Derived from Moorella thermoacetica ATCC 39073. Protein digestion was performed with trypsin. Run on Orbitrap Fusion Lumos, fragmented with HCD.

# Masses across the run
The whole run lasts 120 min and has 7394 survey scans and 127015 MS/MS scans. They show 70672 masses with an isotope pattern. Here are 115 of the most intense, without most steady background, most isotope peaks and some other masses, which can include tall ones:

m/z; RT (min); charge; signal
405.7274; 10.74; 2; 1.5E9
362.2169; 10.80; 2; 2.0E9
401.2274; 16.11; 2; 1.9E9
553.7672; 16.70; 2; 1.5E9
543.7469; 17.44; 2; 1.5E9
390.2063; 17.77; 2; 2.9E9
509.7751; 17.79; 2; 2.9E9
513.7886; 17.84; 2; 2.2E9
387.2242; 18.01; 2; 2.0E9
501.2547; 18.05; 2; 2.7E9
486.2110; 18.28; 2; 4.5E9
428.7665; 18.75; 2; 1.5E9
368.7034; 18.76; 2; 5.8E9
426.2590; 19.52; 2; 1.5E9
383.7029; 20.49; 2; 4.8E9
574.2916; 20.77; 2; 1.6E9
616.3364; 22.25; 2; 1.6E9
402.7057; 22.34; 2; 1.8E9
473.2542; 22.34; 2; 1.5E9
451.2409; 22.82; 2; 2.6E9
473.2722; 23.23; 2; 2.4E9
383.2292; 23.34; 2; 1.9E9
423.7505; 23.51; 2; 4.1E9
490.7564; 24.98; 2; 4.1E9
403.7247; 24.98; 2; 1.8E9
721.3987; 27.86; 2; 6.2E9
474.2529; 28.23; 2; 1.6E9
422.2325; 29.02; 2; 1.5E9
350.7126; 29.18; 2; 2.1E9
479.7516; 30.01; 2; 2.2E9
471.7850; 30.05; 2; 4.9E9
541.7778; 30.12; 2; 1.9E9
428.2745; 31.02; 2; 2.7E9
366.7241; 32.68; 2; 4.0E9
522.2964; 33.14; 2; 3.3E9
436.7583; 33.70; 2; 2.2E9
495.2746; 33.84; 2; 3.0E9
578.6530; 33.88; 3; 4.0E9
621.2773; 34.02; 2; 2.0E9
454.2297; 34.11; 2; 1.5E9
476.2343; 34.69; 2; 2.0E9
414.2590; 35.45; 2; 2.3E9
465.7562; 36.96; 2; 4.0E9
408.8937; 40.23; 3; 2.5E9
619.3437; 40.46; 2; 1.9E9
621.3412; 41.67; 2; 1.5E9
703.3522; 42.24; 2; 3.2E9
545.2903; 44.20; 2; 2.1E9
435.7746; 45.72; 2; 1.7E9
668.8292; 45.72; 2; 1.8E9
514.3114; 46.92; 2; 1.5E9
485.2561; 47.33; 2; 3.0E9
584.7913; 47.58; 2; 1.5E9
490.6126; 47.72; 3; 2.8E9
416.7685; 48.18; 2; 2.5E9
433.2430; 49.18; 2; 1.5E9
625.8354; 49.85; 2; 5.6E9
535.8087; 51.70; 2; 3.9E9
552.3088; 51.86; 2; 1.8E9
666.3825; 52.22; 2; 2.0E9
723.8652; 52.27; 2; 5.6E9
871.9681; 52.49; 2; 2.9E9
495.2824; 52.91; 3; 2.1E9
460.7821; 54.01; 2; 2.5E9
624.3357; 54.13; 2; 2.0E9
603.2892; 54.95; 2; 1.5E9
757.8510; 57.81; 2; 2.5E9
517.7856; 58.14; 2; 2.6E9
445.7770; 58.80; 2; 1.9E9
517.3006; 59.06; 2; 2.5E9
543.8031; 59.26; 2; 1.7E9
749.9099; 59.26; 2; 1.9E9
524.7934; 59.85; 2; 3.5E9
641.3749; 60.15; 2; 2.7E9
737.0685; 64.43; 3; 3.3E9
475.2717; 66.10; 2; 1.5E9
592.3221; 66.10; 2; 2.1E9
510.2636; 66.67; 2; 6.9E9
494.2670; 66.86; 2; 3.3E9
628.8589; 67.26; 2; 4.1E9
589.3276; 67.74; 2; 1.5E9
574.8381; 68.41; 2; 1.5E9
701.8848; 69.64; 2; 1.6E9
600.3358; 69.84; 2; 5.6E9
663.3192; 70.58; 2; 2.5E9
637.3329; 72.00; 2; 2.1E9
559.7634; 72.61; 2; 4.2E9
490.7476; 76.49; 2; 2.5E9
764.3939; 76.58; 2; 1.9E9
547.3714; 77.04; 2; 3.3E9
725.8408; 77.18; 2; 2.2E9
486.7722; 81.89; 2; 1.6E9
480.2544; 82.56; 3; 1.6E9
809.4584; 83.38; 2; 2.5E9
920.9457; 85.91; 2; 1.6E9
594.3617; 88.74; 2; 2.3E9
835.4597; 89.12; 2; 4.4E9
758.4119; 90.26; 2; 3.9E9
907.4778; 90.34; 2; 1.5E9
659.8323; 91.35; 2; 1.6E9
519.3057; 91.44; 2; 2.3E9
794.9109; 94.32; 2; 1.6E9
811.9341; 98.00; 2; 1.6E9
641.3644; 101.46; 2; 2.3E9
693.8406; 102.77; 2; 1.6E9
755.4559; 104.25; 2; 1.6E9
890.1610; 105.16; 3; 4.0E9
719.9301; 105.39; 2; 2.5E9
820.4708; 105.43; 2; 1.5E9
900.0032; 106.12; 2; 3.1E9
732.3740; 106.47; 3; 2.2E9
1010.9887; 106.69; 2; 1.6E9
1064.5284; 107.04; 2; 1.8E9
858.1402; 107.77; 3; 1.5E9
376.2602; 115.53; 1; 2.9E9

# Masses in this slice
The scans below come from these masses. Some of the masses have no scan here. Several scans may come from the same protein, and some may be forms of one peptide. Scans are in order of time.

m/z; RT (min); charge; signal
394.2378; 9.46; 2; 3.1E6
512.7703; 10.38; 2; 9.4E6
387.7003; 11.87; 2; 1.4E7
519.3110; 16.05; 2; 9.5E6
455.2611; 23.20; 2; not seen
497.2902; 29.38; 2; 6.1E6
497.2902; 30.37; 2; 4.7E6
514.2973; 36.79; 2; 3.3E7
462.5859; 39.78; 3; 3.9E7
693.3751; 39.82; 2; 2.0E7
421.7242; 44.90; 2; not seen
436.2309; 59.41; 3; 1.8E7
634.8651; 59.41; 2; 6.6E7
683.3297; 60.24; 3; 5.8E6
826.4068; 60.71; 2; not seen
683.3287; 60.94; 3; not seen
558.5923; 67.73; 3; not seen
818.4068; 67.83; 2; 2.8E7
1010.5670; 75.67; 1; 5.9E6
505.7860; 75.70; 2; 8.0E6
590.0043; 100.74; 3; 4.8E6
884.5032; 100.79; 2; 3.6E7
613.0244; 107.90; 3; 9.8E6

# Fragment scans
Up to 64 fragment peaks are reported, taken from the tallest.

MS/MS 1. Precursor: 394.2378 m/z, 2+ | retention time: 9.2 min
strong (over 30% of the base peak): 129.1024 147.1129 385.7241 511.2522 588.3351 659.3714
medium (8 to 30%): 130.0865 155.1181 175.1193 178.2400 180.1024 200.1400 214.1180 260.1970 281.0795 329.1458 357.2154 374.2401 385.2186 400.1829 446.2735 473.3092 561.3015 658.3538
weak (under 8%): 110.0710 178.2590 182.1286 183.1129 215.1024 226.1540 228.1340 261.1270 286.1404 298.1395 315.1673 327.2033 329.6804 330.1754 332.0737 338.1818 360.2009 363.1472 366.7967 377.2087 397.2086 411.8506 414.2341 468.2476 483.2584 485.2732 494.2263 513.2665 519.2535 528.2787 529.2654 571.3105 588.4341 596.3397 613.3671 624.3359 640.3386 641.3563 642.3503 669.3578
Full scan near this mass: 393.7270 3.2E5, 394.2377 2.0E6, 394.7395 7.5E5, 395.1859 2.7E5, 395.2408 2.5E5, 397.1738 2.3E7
Proposed peptide: KADVNIK
Probability correct: 99%
From: Uncharacterized protein (Moth_0522, Q2RL37)
Annotated peaks:
129.1024 y1-H2O
130.0865 y1-NH3
147.1129 y1
182.1286 b2-H2O
183.1129 b2-NH3
200.1400 b2
214.1180 VN internal
215.1024 DV internal
228.1340 NI internal
260.1970 y2
286.1404 ADV internal
298.1395 b3-NH3
315.1673 b3
327.2033 VNI internal
329.1458 DVN internal
357.2154 y3-NH3
374.2401 y3
385.7241 p-NH3^2+
397.2086 b4-NH3
400.1829 ADVN internal
414.2341 b4
473.3092 y4
511.2522 b5-NH3
528.2787 b5
571.3105 y5-NH3
588.3351 y5
613.3671 a6
624.3359 b6-NH3
641.3563 b6
642.3503 y6-NH3
659.3714 y6

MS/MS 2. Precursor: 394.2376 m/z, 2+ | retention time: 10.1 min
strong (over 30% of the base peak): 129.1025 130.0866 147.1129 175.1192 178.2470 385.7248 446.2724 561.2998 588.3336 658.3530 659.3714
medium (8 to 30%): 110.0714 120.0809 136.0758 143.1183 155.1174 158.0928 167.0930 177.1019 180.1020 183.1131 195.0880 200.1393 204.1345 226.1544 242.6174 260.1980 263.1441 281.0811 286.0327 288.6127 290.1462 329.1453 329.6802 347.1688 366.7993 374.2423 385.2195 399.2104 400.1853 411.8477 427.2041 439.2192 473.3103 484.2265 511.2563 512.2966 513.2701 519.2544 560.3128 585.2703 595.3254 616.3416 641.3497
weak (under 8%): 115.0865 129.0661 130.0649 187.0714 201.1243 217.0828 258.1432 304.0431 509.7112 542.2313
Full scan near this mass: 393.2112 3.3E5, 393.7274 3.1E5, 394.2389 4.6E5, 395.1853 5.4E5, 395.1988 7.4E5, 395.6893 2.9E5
Same precursor as scan 1. Recurring here: that scan's b2, b6, y1, y2, y3, y4, y5 and y6.
Proposed peptide: KADVNIK
Probability correct: 99%
From: Uncharacterized protein (Moth_0522, Q2RL37)
Annotated peaks:
129.1025 y1-H2O
130.0866 y1-NH3
147.1129 y1
183.1131 b2-NH3
200.1393 b2
260.1980 y2
329.1453 DVN internal
374.2423 y3
385.7248 p-NH3^2+
400.1853 ADVN internal
473.3103 y4
511.2563 b5-NH3
588.3336 y5
641.3497 b6
659.3714 y6

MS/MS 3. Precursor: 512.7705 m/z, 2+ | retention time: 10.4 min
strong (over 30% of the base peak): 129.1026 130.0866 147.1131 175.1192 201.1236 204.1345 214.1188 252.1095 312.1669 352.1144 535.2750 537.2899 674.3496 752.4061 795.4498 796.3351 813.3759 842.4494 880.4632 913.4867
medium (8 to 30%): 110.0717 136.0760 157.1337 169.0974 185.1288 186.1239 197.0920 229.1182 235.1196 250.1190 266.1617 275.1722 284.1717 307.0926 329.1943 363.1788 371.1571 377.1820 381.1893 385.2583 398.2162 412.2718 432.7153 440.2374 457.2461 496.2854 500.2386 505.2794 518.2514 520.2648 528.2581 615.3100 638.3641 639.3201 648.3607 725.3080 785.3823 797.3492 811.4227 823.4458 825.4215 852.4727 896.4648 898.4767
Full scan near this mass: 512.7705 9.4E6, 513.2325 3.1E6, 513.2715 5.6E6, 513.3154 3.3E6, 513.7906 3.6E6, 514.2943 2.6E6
Proposed peptide: VNYIHNHK
Probability correct: 99%
From: Farnesyl diphosphate synthase (Moth_1513, Q2RIB7)
Annotated peaks:
110.0717 imm(H)
129.1026 y1-H2O
130.0866 y1-NH3
136.0760 imm(Y)
147.1131 y1
186.1239 a2
197.0920 b2-NH3
214.1188 b2
266.1617 y2-H2O
284.1717 y2
377.1820 b3
381.1893 y3-NH3
398.2162 y3
518.2514 y4-NH3
528.2581 NYIH internal
535.2750 y4
648.3607 y5
811.4227 y6

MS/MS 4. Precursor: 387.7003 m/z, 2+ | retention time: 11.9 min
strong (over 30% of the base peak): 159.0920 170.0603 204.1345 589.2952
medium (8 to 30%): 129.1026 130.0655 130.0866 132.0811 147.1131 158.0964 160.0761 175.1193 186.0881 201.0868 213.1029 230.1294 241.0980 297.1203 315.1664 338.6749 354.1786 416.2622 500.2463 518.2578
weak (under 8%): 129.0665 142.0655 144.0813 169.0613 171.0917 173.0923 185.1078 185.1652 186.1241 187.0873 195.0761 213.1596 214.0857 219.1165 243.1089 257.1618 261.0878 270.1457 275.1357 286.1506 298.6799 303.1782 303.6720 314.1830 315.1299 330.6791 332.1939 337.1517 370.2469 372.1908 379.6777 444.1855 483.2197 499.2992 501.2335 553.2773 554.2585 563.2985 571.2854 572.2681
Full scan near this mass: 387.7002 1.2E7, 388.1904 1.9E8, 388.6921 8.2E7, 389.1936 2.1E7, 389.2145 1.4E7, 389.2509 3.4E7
Proposed peptide: no confident match

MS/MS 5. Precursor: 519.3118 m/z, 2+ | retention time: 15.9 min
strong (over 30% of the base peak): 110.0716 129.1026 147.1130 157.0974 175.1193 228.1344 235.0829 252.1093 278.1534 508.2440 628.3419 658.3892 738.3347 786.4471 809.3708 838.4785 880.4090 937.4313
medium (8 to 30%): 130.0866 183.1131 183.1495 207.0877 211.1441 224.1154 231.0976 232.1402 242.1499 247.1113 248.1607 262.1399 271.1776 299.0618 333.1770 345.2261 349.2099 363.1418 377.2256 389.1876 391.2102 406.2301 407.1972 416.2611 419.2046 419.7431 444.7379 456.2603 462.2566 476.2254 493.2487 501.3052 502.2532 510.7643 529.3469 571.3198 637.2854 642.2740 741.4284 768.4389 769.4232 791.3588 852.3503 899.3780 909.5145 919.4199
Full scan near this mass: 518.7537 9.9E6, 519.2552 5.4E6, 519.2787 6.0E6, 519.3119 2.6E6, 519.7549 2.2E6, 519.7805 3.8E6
Proposed peptide: KAPIGPEAVR
Probability correct: 99%
From: Uncharacterized protein (Moth_0522, Q2RL37)
Annotated peaks:
175.1193 y1
183.1131 b2-NH3
345.2261 y3
419.7431 y8^2+
456.2603 y4-H2O
571.3198 y5
628.3419 y6
741.4284 y7
838.4785 y8
909.5145 y9
Probable second peptide in the scan: VGAATETEMK, charge 2, m/z 518.75; its peaks: y1 147.1130, b2 157.0974, b3 228.1344, y2 278.1534, y3 407.1972, y4 508.2440, y5 637.2854, y6 738.3347, y7 809.3708, y8 880.4090, y9 937.4313

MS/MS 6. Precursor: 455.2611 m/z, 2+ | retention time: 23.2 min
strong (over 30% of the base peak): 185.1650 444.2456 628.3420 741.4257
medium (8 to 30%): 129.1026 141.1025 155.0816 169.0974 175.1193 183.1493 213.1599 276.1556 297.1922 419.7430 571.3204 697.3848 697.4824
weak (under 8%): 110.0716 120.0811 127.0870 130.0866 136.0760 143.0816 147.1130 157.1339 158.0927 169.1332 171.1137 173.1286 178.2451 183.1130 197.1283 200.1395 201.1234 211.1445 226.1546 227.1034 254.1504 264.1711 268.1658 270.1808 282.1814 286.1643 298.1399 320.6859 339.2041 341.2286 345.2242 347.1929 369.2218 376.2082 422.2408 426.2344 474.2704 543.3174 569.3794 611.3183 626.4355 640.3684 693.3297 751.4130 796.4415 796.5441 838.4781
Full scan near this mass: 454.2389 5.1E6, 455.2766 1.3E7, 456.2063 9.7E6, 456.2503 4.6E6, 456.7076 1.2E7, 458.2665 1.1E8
Relative to scan 5, this peptide measures about 128.10 Da lighter. Recurring here: scan 5's y1, y3, y5, y6, y7, y8 and y8^2+.
Proposed peptide: APIGPEAVR
Probability correct: 99%
From: Uncharacterized protein (Moth_0522, Q2RL37)
Annotated peaks:
127.0870 GP-CO internal
141.1025 a2
155.0816 GP internal
158.0927 y1-NH3
169.0974 b2
171.1137 IG internal
175.1193 y1
183.1493 PI-CO internal
211.1445 PI internal
227.1034 PE internal
264.1711 b3-H2O
268.1658 PIG internal
282.1814 b3
286.1643 y5^2+
298.1399 PEA internal
339.2041 b4
345.2242 y3
419.7430 y8^2+
474.2704 y4
571.3204 y5
611.3183 y6-NH3
628.3420 y6
741.4257 y7
838.4781 y8
Probable second peptide in the scan: LVGPVPAKE, charge 2, m/z 455.28; its peaks: b2 213.1599, b3 270.1808, y2 276.1556, y3 347.1929, y4 444.2456, y5 543.3174, y6 640.3684, y7 697.3848

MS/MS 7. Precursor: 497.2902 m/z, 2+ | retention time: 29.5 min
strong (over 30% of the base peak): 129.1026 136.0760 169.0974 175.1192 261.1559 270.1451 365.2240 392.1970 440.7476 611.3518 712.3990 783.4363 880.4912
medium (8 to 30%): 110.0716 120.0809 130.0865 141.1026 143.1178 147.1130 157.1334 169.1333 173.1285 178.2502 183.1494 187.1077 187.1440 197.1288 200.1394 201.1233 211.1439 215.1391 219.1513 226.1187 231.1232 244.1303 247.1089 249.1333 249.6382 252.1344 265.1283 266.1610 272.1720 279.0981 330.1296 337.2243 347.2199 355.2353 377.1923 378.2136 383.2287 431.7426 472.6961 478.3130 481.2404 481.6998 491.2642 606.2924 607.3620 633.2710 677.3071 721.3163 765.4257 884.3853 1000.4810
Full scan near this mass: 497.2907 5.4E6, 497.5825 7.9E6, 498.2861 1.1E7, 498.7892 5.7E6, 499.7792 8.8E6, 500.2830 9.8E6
Proposed peptide: IPATIPPER
Probability correct: 99%
From: Farnesyl diphosphate synthase (Moth_1513, Q2RIB7)
Annotated peaks:
175.1192 y1
183.1494 a2
211.1439 b2
249.6382 y4^2+
252.1344 PAT-H2O internal
270.1451 PAT internal
355.2353 a4
383.2287 b4
431.7426 y8-H2O^2+
440.7476 y8^2+
481.2404 y4-NH3
611.3518 y5
712.3990 y6
765.4257 y7-H2O
783.4363 y7
880.4912 y8
Probable second peptide in the scan: KHVLEYDDVMNK, charge 3, m/z 497.58; its peaks: y1 147.1130, y2 261.1559, b2 266.1610, y3 392.1970, b4 478.3130, y4 491.2642, y5 606.2924, y6 721.3163, y7 884.3853

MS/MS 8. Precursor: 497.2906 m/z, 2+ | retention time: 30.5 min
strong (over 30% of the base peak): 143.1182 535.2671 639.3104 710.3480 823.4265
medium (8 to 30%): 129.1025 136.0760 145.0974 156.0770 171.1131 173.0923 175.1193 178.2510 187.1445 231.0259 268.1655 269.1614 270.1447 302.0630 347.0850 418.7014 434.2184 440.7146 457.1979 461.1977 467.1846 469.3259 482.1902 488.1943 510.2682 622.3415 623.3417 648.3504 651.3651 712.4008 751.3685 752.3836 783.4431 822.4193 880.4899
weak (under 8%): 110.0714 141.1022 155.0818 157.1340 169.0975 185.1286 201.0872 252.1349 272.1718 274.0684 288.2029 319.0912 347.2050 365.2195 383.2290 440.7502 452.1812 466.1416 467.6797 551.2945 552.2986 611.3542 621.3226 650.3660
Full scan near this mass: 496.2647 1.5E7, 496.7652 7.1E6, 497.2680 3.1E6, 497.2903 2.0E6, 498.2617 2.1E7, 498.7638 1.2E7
Same precursor as scan 7. Shared peaks include that scan's b4, y1, y5, y6, y7, y8 and y8^2+.
Proposed peptide: IPATIPPER
Probability correct: 90%
From: Farnesyl diphosphate synthase (Moth_1513, Q2RIB7)
Annotated peaks:
175.1193 y1
365.2195 b4-H2O
383.2290 b4
440.7502 y8^2+
611.3542 y5
712.4008 y6
783.4431 y7
880.4899 y8
Probable second peptide in the scan: ATIAEYATR, charge 2, m/z 498.26; its peaks: b2 173.0923, y3 347.2050, y4 510.2682, y5 639.3104, y6 710.3480

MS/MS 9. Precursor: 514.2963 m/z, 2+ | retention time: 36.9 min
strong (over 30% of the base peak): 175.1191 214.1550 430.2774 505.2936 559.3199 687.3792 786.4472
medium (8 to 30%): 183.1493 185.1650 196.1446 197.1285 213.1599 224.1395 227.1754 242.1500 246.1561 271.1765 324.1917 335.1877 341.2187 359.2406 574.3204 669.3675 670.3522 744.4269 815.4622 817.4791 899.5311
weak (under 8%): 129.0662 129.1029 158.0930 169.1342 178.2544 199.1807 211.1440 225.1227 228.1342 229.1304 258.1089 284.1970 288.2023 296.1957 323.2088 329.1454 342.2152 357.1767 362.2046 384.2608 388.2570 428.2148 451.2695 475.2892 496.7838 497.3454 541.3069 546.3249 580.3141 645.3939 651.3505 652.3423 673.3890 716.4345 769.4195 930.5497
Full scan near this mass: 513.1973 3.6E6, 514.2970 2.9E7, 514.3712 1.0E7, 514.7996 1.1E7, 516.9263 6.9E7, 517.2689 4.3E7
Proposed peptide: QLVQEALAR
Probability correct: 90%
From: Farnesyl diphosphate synthase (Moth_1513, Q2RIB7)
Annotated peaks:
158.0930 y1-NH3
175.1191 y1
185.1650 LV-CO internal
213.1599 LV internal
214.1550 a2
224.1395 b2-H2O
225.1227 b2-NH3
228.1342 VQ internal
229.1304 y2-NH3
242.1500 b2
246.1561 y2
258.1089 QE internal
323.2088 b3-H2O
324.1917 b3-NH3
329.1454 QEA internal
335.1877 y6-H2O^2+
341.2187 b3
342.2152 y3-NH3
357.1767 VQE internal
359.2406 y3
428.2148 VQEA internal
430.2774 y4
451.2695 b4-H2O
505.2936 p-H2O^2+
541.3069 y5-H2O
559.3199 y5
580.3141 b5-H2O
651.3505 b6-H2O
670.3522 y6-NH3
687.3792 y6
769.4195 y7-NH3
786.4472 y7
899.5311 y8

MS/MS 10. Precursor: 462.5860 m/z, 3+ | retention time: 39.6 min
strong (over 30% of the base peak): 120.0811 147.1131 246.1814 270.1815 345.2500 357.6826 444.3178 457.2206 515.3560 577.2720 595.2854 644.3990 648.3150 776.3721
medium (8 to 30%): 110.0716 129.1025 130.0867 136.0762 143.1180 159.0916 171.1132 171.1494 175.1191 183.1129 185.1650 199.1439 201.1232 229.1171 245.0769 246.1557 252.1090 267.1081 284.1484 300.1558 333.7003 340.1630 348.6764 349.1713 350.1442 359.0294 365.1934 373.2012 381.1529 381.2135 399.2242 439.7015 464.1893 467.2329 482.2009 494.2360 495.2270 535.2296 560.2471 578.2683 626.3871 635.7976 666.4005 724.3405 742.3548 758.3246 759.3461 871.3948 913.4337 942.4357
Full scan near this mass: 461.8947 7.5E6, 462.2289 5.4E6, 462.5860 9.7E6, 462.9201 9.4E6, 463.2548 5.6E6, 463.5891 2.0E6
Proposed peptide: LNHETFEAVVVK
Probability correct: 99%
From: Uncharacterized protein (Moth_0522, Q2RL37)
Annotated peaks:
110.0716 imm(H)
120.0811 imm(F)
129.1025 y1-H2O
130.0867 y1-NH3
143.1180 AV-CO internal
147.1131 y1
171.1132 AV internal
171.1494 VV-CO internal
199.1439 VV internal
246.1814 y2
252.1090 NH internal
267.1081 HE internal
270.1815 AVV internal
300.1558 EAV internal
345.2500 y3
365.1934 b3
381.1529 NHE internal
399.2242 EAVV internal
444.3178 y4
482.2009 NHET internal
494.2360 b4
515.3560 y5
577.2720 b5-H2O
595.2854 b5
626.3871 y6-H2O
644.3990 y6
724.3405 b6-H2O
742.3548 b6
871.3948 b7
942.4357 b8

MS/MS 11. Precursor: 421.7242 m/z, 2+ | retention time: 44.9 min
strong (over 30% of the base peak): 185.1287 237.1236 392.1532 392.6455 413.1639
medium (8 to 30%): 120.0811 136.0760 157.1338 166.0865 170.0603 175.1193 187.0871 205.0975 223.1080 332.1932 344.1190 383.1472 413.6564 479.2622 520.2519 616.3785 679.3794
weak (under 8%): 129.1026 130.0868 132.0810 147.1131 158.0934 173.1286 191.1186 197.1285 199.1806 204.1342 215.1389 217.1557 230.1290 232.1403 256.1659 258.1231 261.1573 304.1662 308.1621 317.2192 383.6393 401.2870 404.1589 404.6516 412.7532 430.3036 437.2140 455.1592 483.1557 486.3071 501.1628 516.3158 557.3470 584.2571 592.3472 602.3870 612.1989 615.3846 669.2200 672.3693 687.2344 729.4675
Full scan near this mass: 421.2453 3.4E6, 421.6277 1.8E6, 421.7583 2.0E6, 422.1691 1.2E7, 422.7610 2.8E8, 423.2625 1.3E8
Proposed peptide: YSLFAGGK
Probability correct: 90%
From: Farnesyl diphosphate synthase (Moth_1513, Q2RIB7)
Annotated peaks:
120.0811 imm(F)
129.1026 y1-H2O
130.0868 y1-NH3
136.0760 imm(Y)
147.1131 y1
204.1342 y2
223.1080 a2
261.1573 y3
332.1932 y4
479.2622 y5
592.3472 y6
679.3794 y7

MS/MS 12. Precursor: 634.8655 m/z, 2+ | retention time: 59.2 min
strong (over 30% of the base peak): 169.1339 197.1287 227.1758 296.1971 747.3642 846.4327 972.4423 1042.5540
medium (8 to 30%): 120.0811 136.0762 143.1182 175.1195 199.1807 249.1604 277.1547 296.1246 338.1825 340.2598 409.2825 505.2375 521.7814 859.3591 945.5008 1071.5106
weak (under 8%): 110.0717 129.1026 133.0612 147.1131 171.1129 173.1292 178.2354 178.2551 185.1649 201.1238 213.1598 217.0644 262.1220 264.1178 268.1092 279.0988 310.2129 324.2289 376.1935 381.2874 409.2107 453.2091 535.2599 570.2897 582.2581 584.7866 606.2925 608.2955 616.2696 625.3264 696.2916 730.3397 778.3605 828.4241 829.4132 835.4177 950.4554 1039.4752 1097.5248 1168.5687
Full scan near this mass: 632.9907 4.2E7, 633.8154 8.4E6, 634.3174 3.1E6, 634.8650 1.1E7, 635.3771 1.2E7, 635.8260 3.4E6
Proposed peptide: LLPVVIEESNR
Probability correct: 99%
From: Uncharacterized protein (Moth_0522, Q2RL37)
Annotated peaks:
169.1339 PV-CO internal
175.1195 y1
185.1649 VI-CO internal
197.1287 PV internal
199.1807 a2
213.1598 VI internal
227.1758 b2
296.1971 PVV internal
310.2129 LPV internal
324.2289 b3
376.1935 y3
409.2825 LPVV internal
505.2375 y4
521.7814 y9^2+
616.2696 y5-H2O
730.3397 y6-NH3
747.3642 y6
828.4241 y7-H2O
829.4132 y7-NH3
846.4327 y7
945.5008 y8
1042.5540 y9

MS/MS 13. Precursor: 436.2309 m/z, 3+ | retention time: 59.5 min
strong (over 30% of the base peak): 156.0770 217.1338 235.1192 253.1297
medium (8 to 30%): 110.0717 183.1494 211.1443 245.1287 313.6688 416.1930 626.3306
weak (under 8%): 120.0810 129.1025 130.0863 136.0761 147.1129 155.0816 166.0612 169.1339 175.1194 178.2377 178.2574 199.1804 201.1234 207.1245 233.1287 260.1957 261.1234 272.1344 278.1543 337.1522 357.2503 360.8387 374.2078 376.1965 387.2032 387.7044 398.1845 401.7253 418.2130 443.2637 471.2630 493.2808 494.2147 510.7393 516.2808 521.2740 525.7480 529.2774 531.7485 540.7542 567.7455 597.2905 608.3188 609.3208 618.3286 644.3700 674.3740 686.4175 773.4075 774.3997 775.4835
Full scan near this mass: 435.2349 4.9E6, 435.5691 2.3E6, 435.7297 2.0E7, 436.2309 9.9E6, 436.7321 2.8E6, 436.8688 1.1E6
Proposed peptide: unassigned

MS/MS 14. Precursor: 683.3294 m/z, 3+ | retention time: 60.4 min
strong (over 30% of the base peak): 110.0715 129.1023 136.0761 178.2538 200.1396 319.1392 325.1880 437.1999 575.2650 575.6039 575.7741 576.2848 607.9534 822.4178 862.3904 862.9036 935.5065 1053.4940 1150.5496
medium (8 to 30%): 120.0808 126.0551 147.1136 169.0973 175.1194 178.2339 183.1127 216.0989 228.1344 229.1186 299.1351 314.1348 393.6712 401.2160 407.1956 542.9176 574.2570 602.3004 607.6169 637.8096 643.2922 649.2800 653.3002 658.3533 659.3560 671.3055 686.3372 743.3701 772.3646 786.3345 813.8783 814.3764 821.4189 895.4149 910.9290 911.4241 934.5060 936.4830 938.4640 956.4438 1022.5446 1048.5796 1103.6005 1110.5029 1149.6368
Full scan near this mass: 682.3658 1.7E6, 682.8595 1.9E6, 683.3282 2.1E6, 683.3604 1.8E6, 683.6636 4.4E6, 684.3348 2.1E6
Proposed peptide: NLPPPDTYPPAVHQAMHY
Probability correct: 99%
From: Farnesyl diphosphate synthase (Moth_1513, Q2RIB7)
Annotated peaks:
110.0715 imm(H)
136.0761 imm(Y)
200.1396 a2
228.1344 b2
314.1348 PDT internal
319.1392 y2
325.1880 b3
393.6712 y6^2+
407.1956 PPPD internal
575.2650 y15^3+
575.6039 y15^3+ isotope
575.7741 y10^2+
607.6169 y16^3+
649.2800 y5
671.3055 PPPDTY internal
786.3345 y6
813.8783 y14^2+
814.3764 y14^2+ isotope
862.3904 y15^2+
910.9290 y16^2+
911.4241 y16^2+ isotope
956.4438 y8
1053.4940 y9
1150.5496 y10

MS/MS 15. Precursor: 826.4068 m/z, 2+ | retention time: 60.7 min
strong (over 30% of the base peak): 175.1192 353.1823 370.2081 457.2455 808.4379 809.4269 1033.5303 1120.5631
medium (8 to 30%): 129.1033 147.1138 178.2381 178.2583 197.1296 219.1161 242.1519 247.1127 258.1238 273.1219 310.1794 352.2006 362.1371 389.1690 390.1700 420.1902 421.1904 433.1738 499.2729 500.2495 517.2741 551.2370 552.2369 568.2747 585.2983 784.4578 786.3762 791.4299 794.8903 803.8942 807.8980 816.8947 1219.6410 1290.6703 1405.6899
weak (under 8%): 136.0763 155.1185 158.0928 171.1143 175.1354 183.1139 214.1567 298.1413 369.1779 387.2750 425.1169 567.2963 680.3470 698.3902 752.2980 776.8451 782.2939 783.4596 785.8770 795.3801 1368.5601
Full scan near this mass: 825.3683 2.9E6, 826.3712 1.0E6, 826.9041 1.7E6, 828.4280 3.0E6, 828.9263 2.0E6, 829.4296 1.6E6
Proposed peptide: M[+15.9949]VDAVSPEQYEIVR
Probability correct: 99%
From: Uncharacterized protein (Moth_0522, Q2RL37)
Annotated peaks:
136.0763 imm(Y)
158.0928 y1-NH3
175.1192 y1
183.1139 b2-CH4SO
219.1161 a2
247.1127 b2
298.1413 b3-CH4SO
362.1371 b3
369.1779 b4-CH4SO
387.2750 y3
433.1738 b4
517.2741 y8^2+
1033.5303 y8
1120.5631 y9
1219.6410 y10
1290.6703 y11
1405.6899 y12

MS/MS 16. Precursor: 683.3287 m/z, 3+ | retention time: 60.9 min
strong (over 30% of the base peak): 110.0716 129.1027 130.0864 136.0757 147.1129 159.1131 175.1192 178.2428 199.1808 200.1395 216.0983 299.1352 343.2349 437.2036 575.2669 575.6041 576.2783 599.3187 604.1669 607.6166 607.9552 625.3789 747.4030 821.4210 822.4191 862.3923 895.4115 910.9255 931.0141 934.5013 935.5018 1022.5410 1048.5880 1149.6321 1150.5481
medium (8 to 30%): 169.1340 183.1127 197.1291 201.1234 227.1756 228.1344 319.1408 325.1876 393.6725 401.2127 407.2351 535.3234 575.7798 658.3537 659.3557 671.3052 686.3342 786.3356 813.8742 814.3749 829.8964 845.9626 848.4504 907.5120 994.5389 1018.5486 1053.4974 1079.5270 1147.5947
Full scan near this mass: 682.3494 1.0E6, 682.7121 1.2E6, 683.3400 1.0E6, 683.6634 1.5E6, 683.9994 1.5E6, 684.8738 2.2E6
Same precursor as scan 14. Shared peaks include scan 14's y9, y10, y10^2+, y14^2+, y15^2+, y15^3+, y16^2+ and y16^3+.
Proposed peptide: NLPPPDTYPPAVHQAMHY
Probability correct: 90%
From: Farnesyl diphosphate synthase (Moth_1513, Q2RIB7)
Annotated peaks:
110.0716 imm(H)
136.0757 imm(Y)
200.1395 a2
228.1344 b2
319.1408 y2
325.1876 b3
393.6725 y6^2+
575.2669 y15^3+
575.6041 y15^3+ isotope
575.7798 y10^2+
607.6166 y16^3+
607.9552 y16^3+ isotope
671.3052 PPPDTY internal
786.3356 y6
813.8742 y14^2+
814.3749 y14^2+ isotope
862.3923 y15^2+
910.9255 y16^2+
1053.4974 y9
1150.5481 y10

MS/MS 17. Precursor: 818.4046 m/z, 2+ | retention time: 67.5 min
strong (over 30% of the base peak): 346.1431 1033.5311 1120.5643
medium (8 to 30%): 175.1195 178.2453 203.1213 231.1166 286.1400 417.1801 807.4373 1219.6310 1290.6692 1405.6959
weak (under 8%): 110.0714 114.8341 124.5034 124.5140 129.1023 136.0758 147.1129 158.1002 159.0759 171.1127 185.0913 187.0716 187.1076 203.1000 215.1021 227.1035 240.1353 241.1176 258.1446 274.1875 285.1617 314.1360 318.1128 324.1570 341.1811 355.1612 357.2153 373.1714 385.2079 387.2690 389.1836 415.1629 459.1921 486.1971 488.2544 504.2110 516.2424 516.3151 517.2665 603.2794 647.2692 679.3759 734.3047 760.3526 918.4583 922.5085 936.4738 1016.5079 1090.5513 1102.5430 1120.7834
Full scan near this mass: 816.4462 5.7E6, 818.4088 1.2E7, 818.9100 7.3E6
Against scan 15, this peptide measures about 16.00 Da lighter. The peaks in common include that scan's y1, y3, y8, y8^2+, y9, y10, y11 and y12. Moved by the same mass: that scan's b4 to 417.1801.
Proposed peptide: MVDAVSPEQYEIVR
Probability correct: 99%
From: Uncharacterized protein (Moth_0522, Q2RL37)
Annotated peaks:
136.0758 imm(Y)
159.0759 DA-CO internal
171.1127 AV internal
175.1195 y1
185.0913 SP internal
187.0716 DA internal
187.1076 VS internal
203.1213 a2
215.1021 VD internal
227.1035 PE internal
231.1166 b2
240.1353 AVS-H2O internal
258.1446 AVS internal
274.1875 y2
286.1400 VDA internal
314.1360 SPE internal
346.1431 b3
355.1612 PEQ internal
373.1714 DAVS internal
385.2079 VDAV internal
387.2690 y3
389.1836 a4
417.1801 b4
488.2544 a5
516.2424 b5
516.3151 y4
517.2665 y8^2+
603.2794 b6
647.2692 PEQYE internal
679.3759 y5
760.3526 PEQYEI internal
807.4373 y6
918.4583 y7-H2O
936.4738 y7
1016.5079 y8-NH3
1033.5311 y8
1102.5430 y9-H2O
1120.5643 y9
1219.6310 y10
1290.6692 y11
1405.6959 y12

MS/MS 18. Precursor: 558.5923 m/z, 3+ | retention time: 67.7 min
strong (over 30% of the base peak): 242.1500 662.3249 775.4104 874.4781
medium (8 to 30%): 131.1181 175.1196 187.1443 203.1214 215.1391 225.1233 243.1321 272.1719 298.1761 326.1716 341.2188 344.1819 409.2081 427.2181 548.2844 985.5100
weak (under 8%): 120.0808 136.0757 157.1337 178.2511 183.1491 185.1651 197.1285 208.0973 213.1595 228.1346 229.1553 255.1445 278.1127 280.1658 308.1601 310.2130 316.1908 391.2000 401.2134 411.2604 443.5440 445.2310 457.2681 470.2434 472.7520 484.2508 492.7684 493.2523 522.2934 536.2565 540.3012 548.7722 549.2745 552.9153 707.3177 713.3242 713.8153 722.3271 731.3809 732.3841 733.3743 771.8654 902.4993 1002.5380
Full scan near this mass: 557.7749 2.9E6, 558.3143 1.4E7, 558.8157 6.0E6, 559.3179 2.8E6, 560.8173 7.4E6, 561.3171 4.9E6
Proposed peptide: unidentified

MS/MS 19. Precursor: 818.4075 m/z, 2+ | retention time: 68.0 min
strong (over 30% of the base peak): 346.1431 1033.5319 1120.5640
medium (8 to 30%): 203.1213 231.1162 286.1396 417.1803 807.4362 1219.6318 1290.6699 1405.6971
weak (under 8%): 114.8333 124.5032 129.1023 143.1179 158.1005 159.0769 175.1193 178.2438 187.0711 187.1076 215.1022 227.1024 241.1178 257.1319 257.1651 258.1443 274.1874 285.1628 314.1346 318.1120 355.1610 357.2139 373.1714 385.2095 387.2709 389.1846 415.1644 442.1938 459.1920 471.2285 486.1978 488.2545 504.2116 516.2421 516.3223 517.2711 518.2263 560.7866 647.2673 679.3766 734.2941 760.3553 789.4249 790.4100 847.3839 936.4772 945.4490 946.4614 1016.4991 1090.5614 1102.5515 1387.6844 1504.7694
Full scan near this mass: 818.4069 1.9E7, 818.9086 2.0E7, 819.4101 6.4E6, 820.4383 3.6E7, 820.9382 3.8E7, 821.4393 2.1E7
The same precursor as scan 17 and at about the same time. Recurring here: that scan's y6, y7, y8, y8^2+, y9, y10, y11 and y12.
Proposed peptide: MVDAVSPEQYEIVR
Probability correct: 99%
From: Uncharacterized protein (Moth_0522, Q2RL37)
Annotated peaks:
159.0769 DA-CO internal
175.1193 y1
187.0711 DA internal
187.1076 VS internal
203.1213 a2
215.1022 VD internal
227.1024 PE internal
231.1162 b2
258.1443 AVS internal
274.1874 y2
286.1396 VDA internal
314.1346 SPE internal
346.1431 b3
355.1610 PEQ internal
373.1714 DAVS internal
385.2095 VDAV internal
387.2709 y3
389.1846 a4
417.1803 b4
442.1938 SPEQ internal
517.2711 y8^2+
518.2263 PEQY internal
560.7866 y9^2+
647.2673 PEQYE internal
679.3766 y5
760.3553 PEQYEI internal
789.4249 y6-H2O
790.4100 y6-NH3
807.4362 y6
936.4772 y7
1016.4991 y8-NH3
1033.5319 y8
1102.5515 y9-H2O
1120.5640 y9
1219.6318 y10
1290.6699 y11
1387.6844 y12-H2O
1405.6971 y12
1504.7694 y13

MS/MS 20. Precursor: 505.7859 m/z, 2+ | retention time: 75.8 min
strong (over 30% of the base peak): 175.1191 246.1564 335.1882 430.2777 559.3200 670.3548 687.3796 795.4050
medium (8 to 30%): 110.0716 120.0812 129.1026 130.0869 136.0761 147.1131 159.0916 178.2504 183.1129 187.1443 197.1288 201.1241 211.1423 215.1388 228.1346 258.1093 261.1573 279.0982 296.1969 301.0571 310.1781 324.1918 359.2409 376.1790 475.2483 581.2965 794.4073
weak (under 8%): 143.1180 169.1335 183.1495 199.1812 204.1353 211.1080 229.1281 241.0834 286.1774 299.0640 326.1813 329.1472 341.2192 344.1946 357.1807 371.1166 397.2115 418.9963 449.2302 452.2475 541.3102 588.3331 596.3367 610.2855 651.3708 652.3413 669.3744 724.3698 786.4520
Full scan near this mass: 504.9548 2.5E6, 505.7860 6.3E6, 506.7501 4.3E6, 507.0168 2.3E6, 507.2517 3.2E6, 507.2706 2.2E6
Compared with scan 9, this peptide measures about 17.02 Da lighter. Shared peaks include scan 9's y1, y2, y3, y4, y5, y6 and y7. Moved by the same mass: scan 9's b3 to 324.1918.
Proposed peptide: [-17.0265]-QLVQEALAR
Probability correct: 99%
From: Farnesyl diphosphate synthase (Moth_1513, Q2RIB7)
Annotated peaks:
175.1191 y1
197.1288 a2
228.1346 VQ internal
229.1281 y2-NH3
246.1564 y2
258.1093 QE internal
296.1969 a3
324.1918 b3
329.1472 QEA internal
335.1882 y6-H2O^2+
341.2192 LVQ internal
344.1946 y6^2+
359.2409 y3
430.2777 y4
452.2475 b4
541.3102 y5-H2O
559.3200 y5
581.2965 b5
669.3744 y6-H2O
670.3548 y6-NH3
687.3796 y6
786.4520 y7

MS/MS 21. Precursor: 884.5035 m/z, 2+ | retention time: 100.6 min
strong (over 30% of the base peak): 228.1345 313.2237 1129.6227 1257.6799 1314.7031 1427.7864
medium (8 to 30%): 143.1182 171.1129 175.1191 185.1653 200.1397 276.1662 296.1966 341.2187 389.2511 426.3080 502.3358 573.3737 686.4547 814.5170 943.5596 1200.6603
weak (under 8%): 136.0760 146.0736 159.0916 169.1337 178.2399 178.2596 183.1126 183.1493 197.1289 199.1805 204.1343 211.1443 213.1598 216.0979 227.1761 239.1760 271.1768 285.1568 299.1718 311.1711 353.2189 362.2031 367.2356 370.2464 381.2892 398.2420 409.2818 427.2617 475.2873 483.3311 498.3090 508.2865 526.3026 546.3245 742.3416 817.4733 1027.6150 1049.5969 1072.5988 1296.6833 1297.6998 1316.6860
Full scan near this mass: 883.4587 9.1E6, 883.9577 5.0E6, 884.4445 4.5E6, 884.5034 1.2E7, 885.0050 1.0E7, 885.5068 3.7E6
Proposed peptide: LGGILGGAGEEQLALLTR
Probability correct: 99%
From: Farnesyl diphosphate synthase (Moth_1513, Q2RIB7)
Annotated peaks:
143.1182 a2
171.1129 b2
175.1191 y1
199.1805 IL-CO internal
200.1397 a3
227.1761 IL internal
228.1345 b3
276.1662 y2
299.1718 LGGA internal
313.2237 a4
341.2187 b4
389.2511 y3
502.3358 y4
573.3737 y5
686.4547 y6
814.5170 y7
943.5596 y8
1072.5988 y9
1129.6227 y10
1200.6603 y11
1257.6799 y12
1296.6833 y13-H2O
1314.7031 y13
1427.7864 y14

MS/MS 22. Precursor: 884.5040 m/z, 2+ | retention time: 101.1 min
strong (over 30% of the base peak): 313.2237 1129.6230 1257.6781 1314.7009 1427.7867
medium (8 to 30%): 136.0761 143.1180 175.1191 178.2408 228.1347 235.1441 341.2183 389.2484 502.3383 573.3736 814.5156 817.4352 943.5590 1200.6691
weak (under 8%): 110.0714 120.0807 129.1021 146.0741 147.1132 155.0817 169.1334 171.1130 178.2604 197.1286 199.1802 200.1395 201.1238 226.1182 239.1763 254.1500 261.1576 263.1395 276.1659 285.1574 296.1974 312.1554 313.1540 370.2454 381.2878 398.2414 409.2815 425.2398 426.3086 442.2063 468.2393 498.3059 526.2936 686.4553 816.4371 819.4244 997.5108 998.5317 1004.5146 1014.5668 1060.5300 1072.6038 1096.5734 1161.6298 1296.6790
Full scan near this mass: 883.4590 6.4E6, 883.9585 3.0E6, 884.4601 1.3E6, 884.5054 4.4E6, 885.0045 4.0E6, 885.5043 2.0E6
Same precursor as scan 21. Shared peaks include that scan's y7, y8, y9, y10, y11, y12, y13 and y14.
Proposed peptide: LGGILGGAGEEQLALLTR
Probability correct: 99%
From: Farnesyl diphosphate synthase (Moth_1513, Q2RIB7)
Annotated peaks:
143.1180 a2
171.1130 b2
175.1191 y1
200.1395 a3
228.1347 b3
276.1659 y2
313.2237 a4
341.2183 b4
389.2484 y3
502.3383 y4
573.3736 y5
686.4553 y6
814.5156 y7
943.5590 y8
1072.6038 y9
1129.6230 y10
1200.6691 y11
1257.6781 y12
1314.7009 y13
1427.7867 y14

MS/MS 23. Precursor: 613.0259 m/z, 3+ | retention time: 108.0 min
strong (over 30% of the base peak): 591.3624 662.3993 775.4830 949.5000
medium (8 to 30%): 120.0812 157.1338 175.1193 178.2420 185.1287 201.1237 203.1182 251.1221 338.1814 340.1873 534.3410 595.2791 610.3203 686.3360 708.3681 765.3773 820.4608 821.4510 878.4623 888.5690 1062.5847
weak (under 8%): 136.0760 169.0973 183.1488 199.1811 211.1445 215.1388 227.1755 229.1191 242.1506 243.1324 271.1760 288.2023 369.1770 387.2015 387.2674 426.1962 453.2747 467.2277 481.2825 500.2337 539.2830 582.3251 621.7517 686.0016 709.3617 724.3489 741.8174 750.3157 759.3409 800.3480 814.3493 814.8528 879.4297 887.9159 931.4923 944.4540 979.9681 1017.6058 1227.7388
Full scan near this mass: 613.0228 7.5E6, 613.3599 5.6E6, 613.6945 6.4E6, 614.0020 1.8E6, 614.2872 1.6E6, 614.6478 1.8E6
Proposed peptide: ALGPAAEPLELLAGFVLR
Probability correct: 99%
From: Farnesyl diphosphate synthase (Moth_1513, Q2RIB7)
Annotated peaks:
120.0812 imm(F)
157.1338 a2
169.0973 PA internal
175.1193 y1
183.1488 PL-CO internal
185.1287 b2
199.1811 LL-CO internal
211.1445 PL internal
215.1388 LE-CO internal
227.1755 LL internal
242.1506 b3
243.1324 LE internal
271.1760 y2-NH3
288.2023 y2
340.1873 EPL internal
369.1770 PAAE internal
387.2674 y3
453.2747 PLEL internal
481.2825 b6
534.3410 y4
582.3251 a7
591.3624 y5
610.3203 b7
662.3993 y6
775.4830 y7
820.4608 b9
888.5690 y8
931.4923 b10-H2O
949.5000 b10
1017.6058 y9
1062.5847 b11
1227.7388 y11

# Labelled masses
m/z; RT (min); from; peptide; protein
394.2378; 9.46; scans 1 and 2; KADVNIK; Uncharacterized protein (Q2RL37)
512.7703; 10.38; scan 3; VNYIHNHK; Farnesyl diphosphate synthase (Q2RIB7)
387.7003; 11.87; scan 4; unassigned; -
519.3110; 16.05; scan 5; KAPIGPEAVR; Uncharacterized protein (Q2RL37)
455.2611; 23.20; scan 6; APIGPEAVR; Uncharacterized protein (Q2RL37)
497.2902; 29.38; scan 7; IPATIPPER; Farnesyl diphosphate synthase (Q2RIB7)
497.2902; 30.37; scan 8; IPATIPPER; Farnesyl diphosphate synthase (Q2RIB7)
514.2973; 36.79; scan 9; QLVQEALAR; Farnesyl diphosphate synthase (Q2RIB7)
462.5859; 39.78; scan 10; LNHETFEAVVVK; Uncharacterized protein (Q2RL37)
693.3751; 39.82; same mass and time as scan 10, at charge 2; LNHETFEAVVVK; Uncharacterized protein (Q2RL37)
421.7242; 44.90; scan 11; YSLFAGGK; Farnesyl diphosphate synthase (Q2RIB7)
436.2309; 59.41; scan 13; unassigned; -
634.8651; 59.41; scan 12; LLPVVIEESNR; Uncharacterized protein (Q2RL37)
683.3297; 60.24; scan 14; NLPPPDTYPPAVHQAMHY; Farnesyl diphosphate synthase (Q2RIB7)
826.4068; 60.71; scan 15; M[+15.9949]VDAVSPEQYEIVR; Uncharacterized protein (Q2RL37)
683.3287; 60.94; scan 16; NLPPPDTYPPAVHQAMHY; Farnesyl diphosphate synthase (Q2RIB7)
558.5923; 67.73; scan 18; unassigned; -
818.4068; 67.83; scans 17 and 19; MVDAVSPEQYEIVR; Uncharacterized protein (Q2RL37)
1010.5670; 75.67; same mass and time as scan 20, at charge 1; [-17.0265]-QLVQEALAR; Farnesyl diphosphate synthase (Q2RIB7)
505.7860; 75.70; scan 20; [-17.0265]-QLVQEALAR; Farnesyl diphosphate synthase (Q2RIB7)
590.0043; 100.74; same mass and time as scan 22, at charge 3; LGGILGGAGEEQLALLTR; Farnesyl diphosphate synthase (Q2RIB7)
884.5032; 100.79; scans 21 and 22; LGGILGGAGEEQLALLTR; Farnesyl diphosphate synthase (Q2RIB7)
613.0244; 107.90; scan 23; ALGPAAEPLELLAGFVLR; Farnesyl diphosphate synthase (Q2RIB7)

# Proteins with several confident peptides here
- Scans 1, 2, 5, 6, 10, 12, 15, 17 and 19: 6 peptides of Uncharacterized protein (Moth_0522, Q2RL37). These scans cover residues 14-20, 38-47, 49-74 and 86-96 of its 120 residues.
- Scans 3, 7, 8, 9, 11, 14, 16, 20, 21, 22 and 23: 7 peptides of Farnesyl diphosphate synthase (Moth_1513, Q2RIB7). These scans cover residues 15-48, 131-139, 176-183, 194-211 and 277-294 of its 297 residues.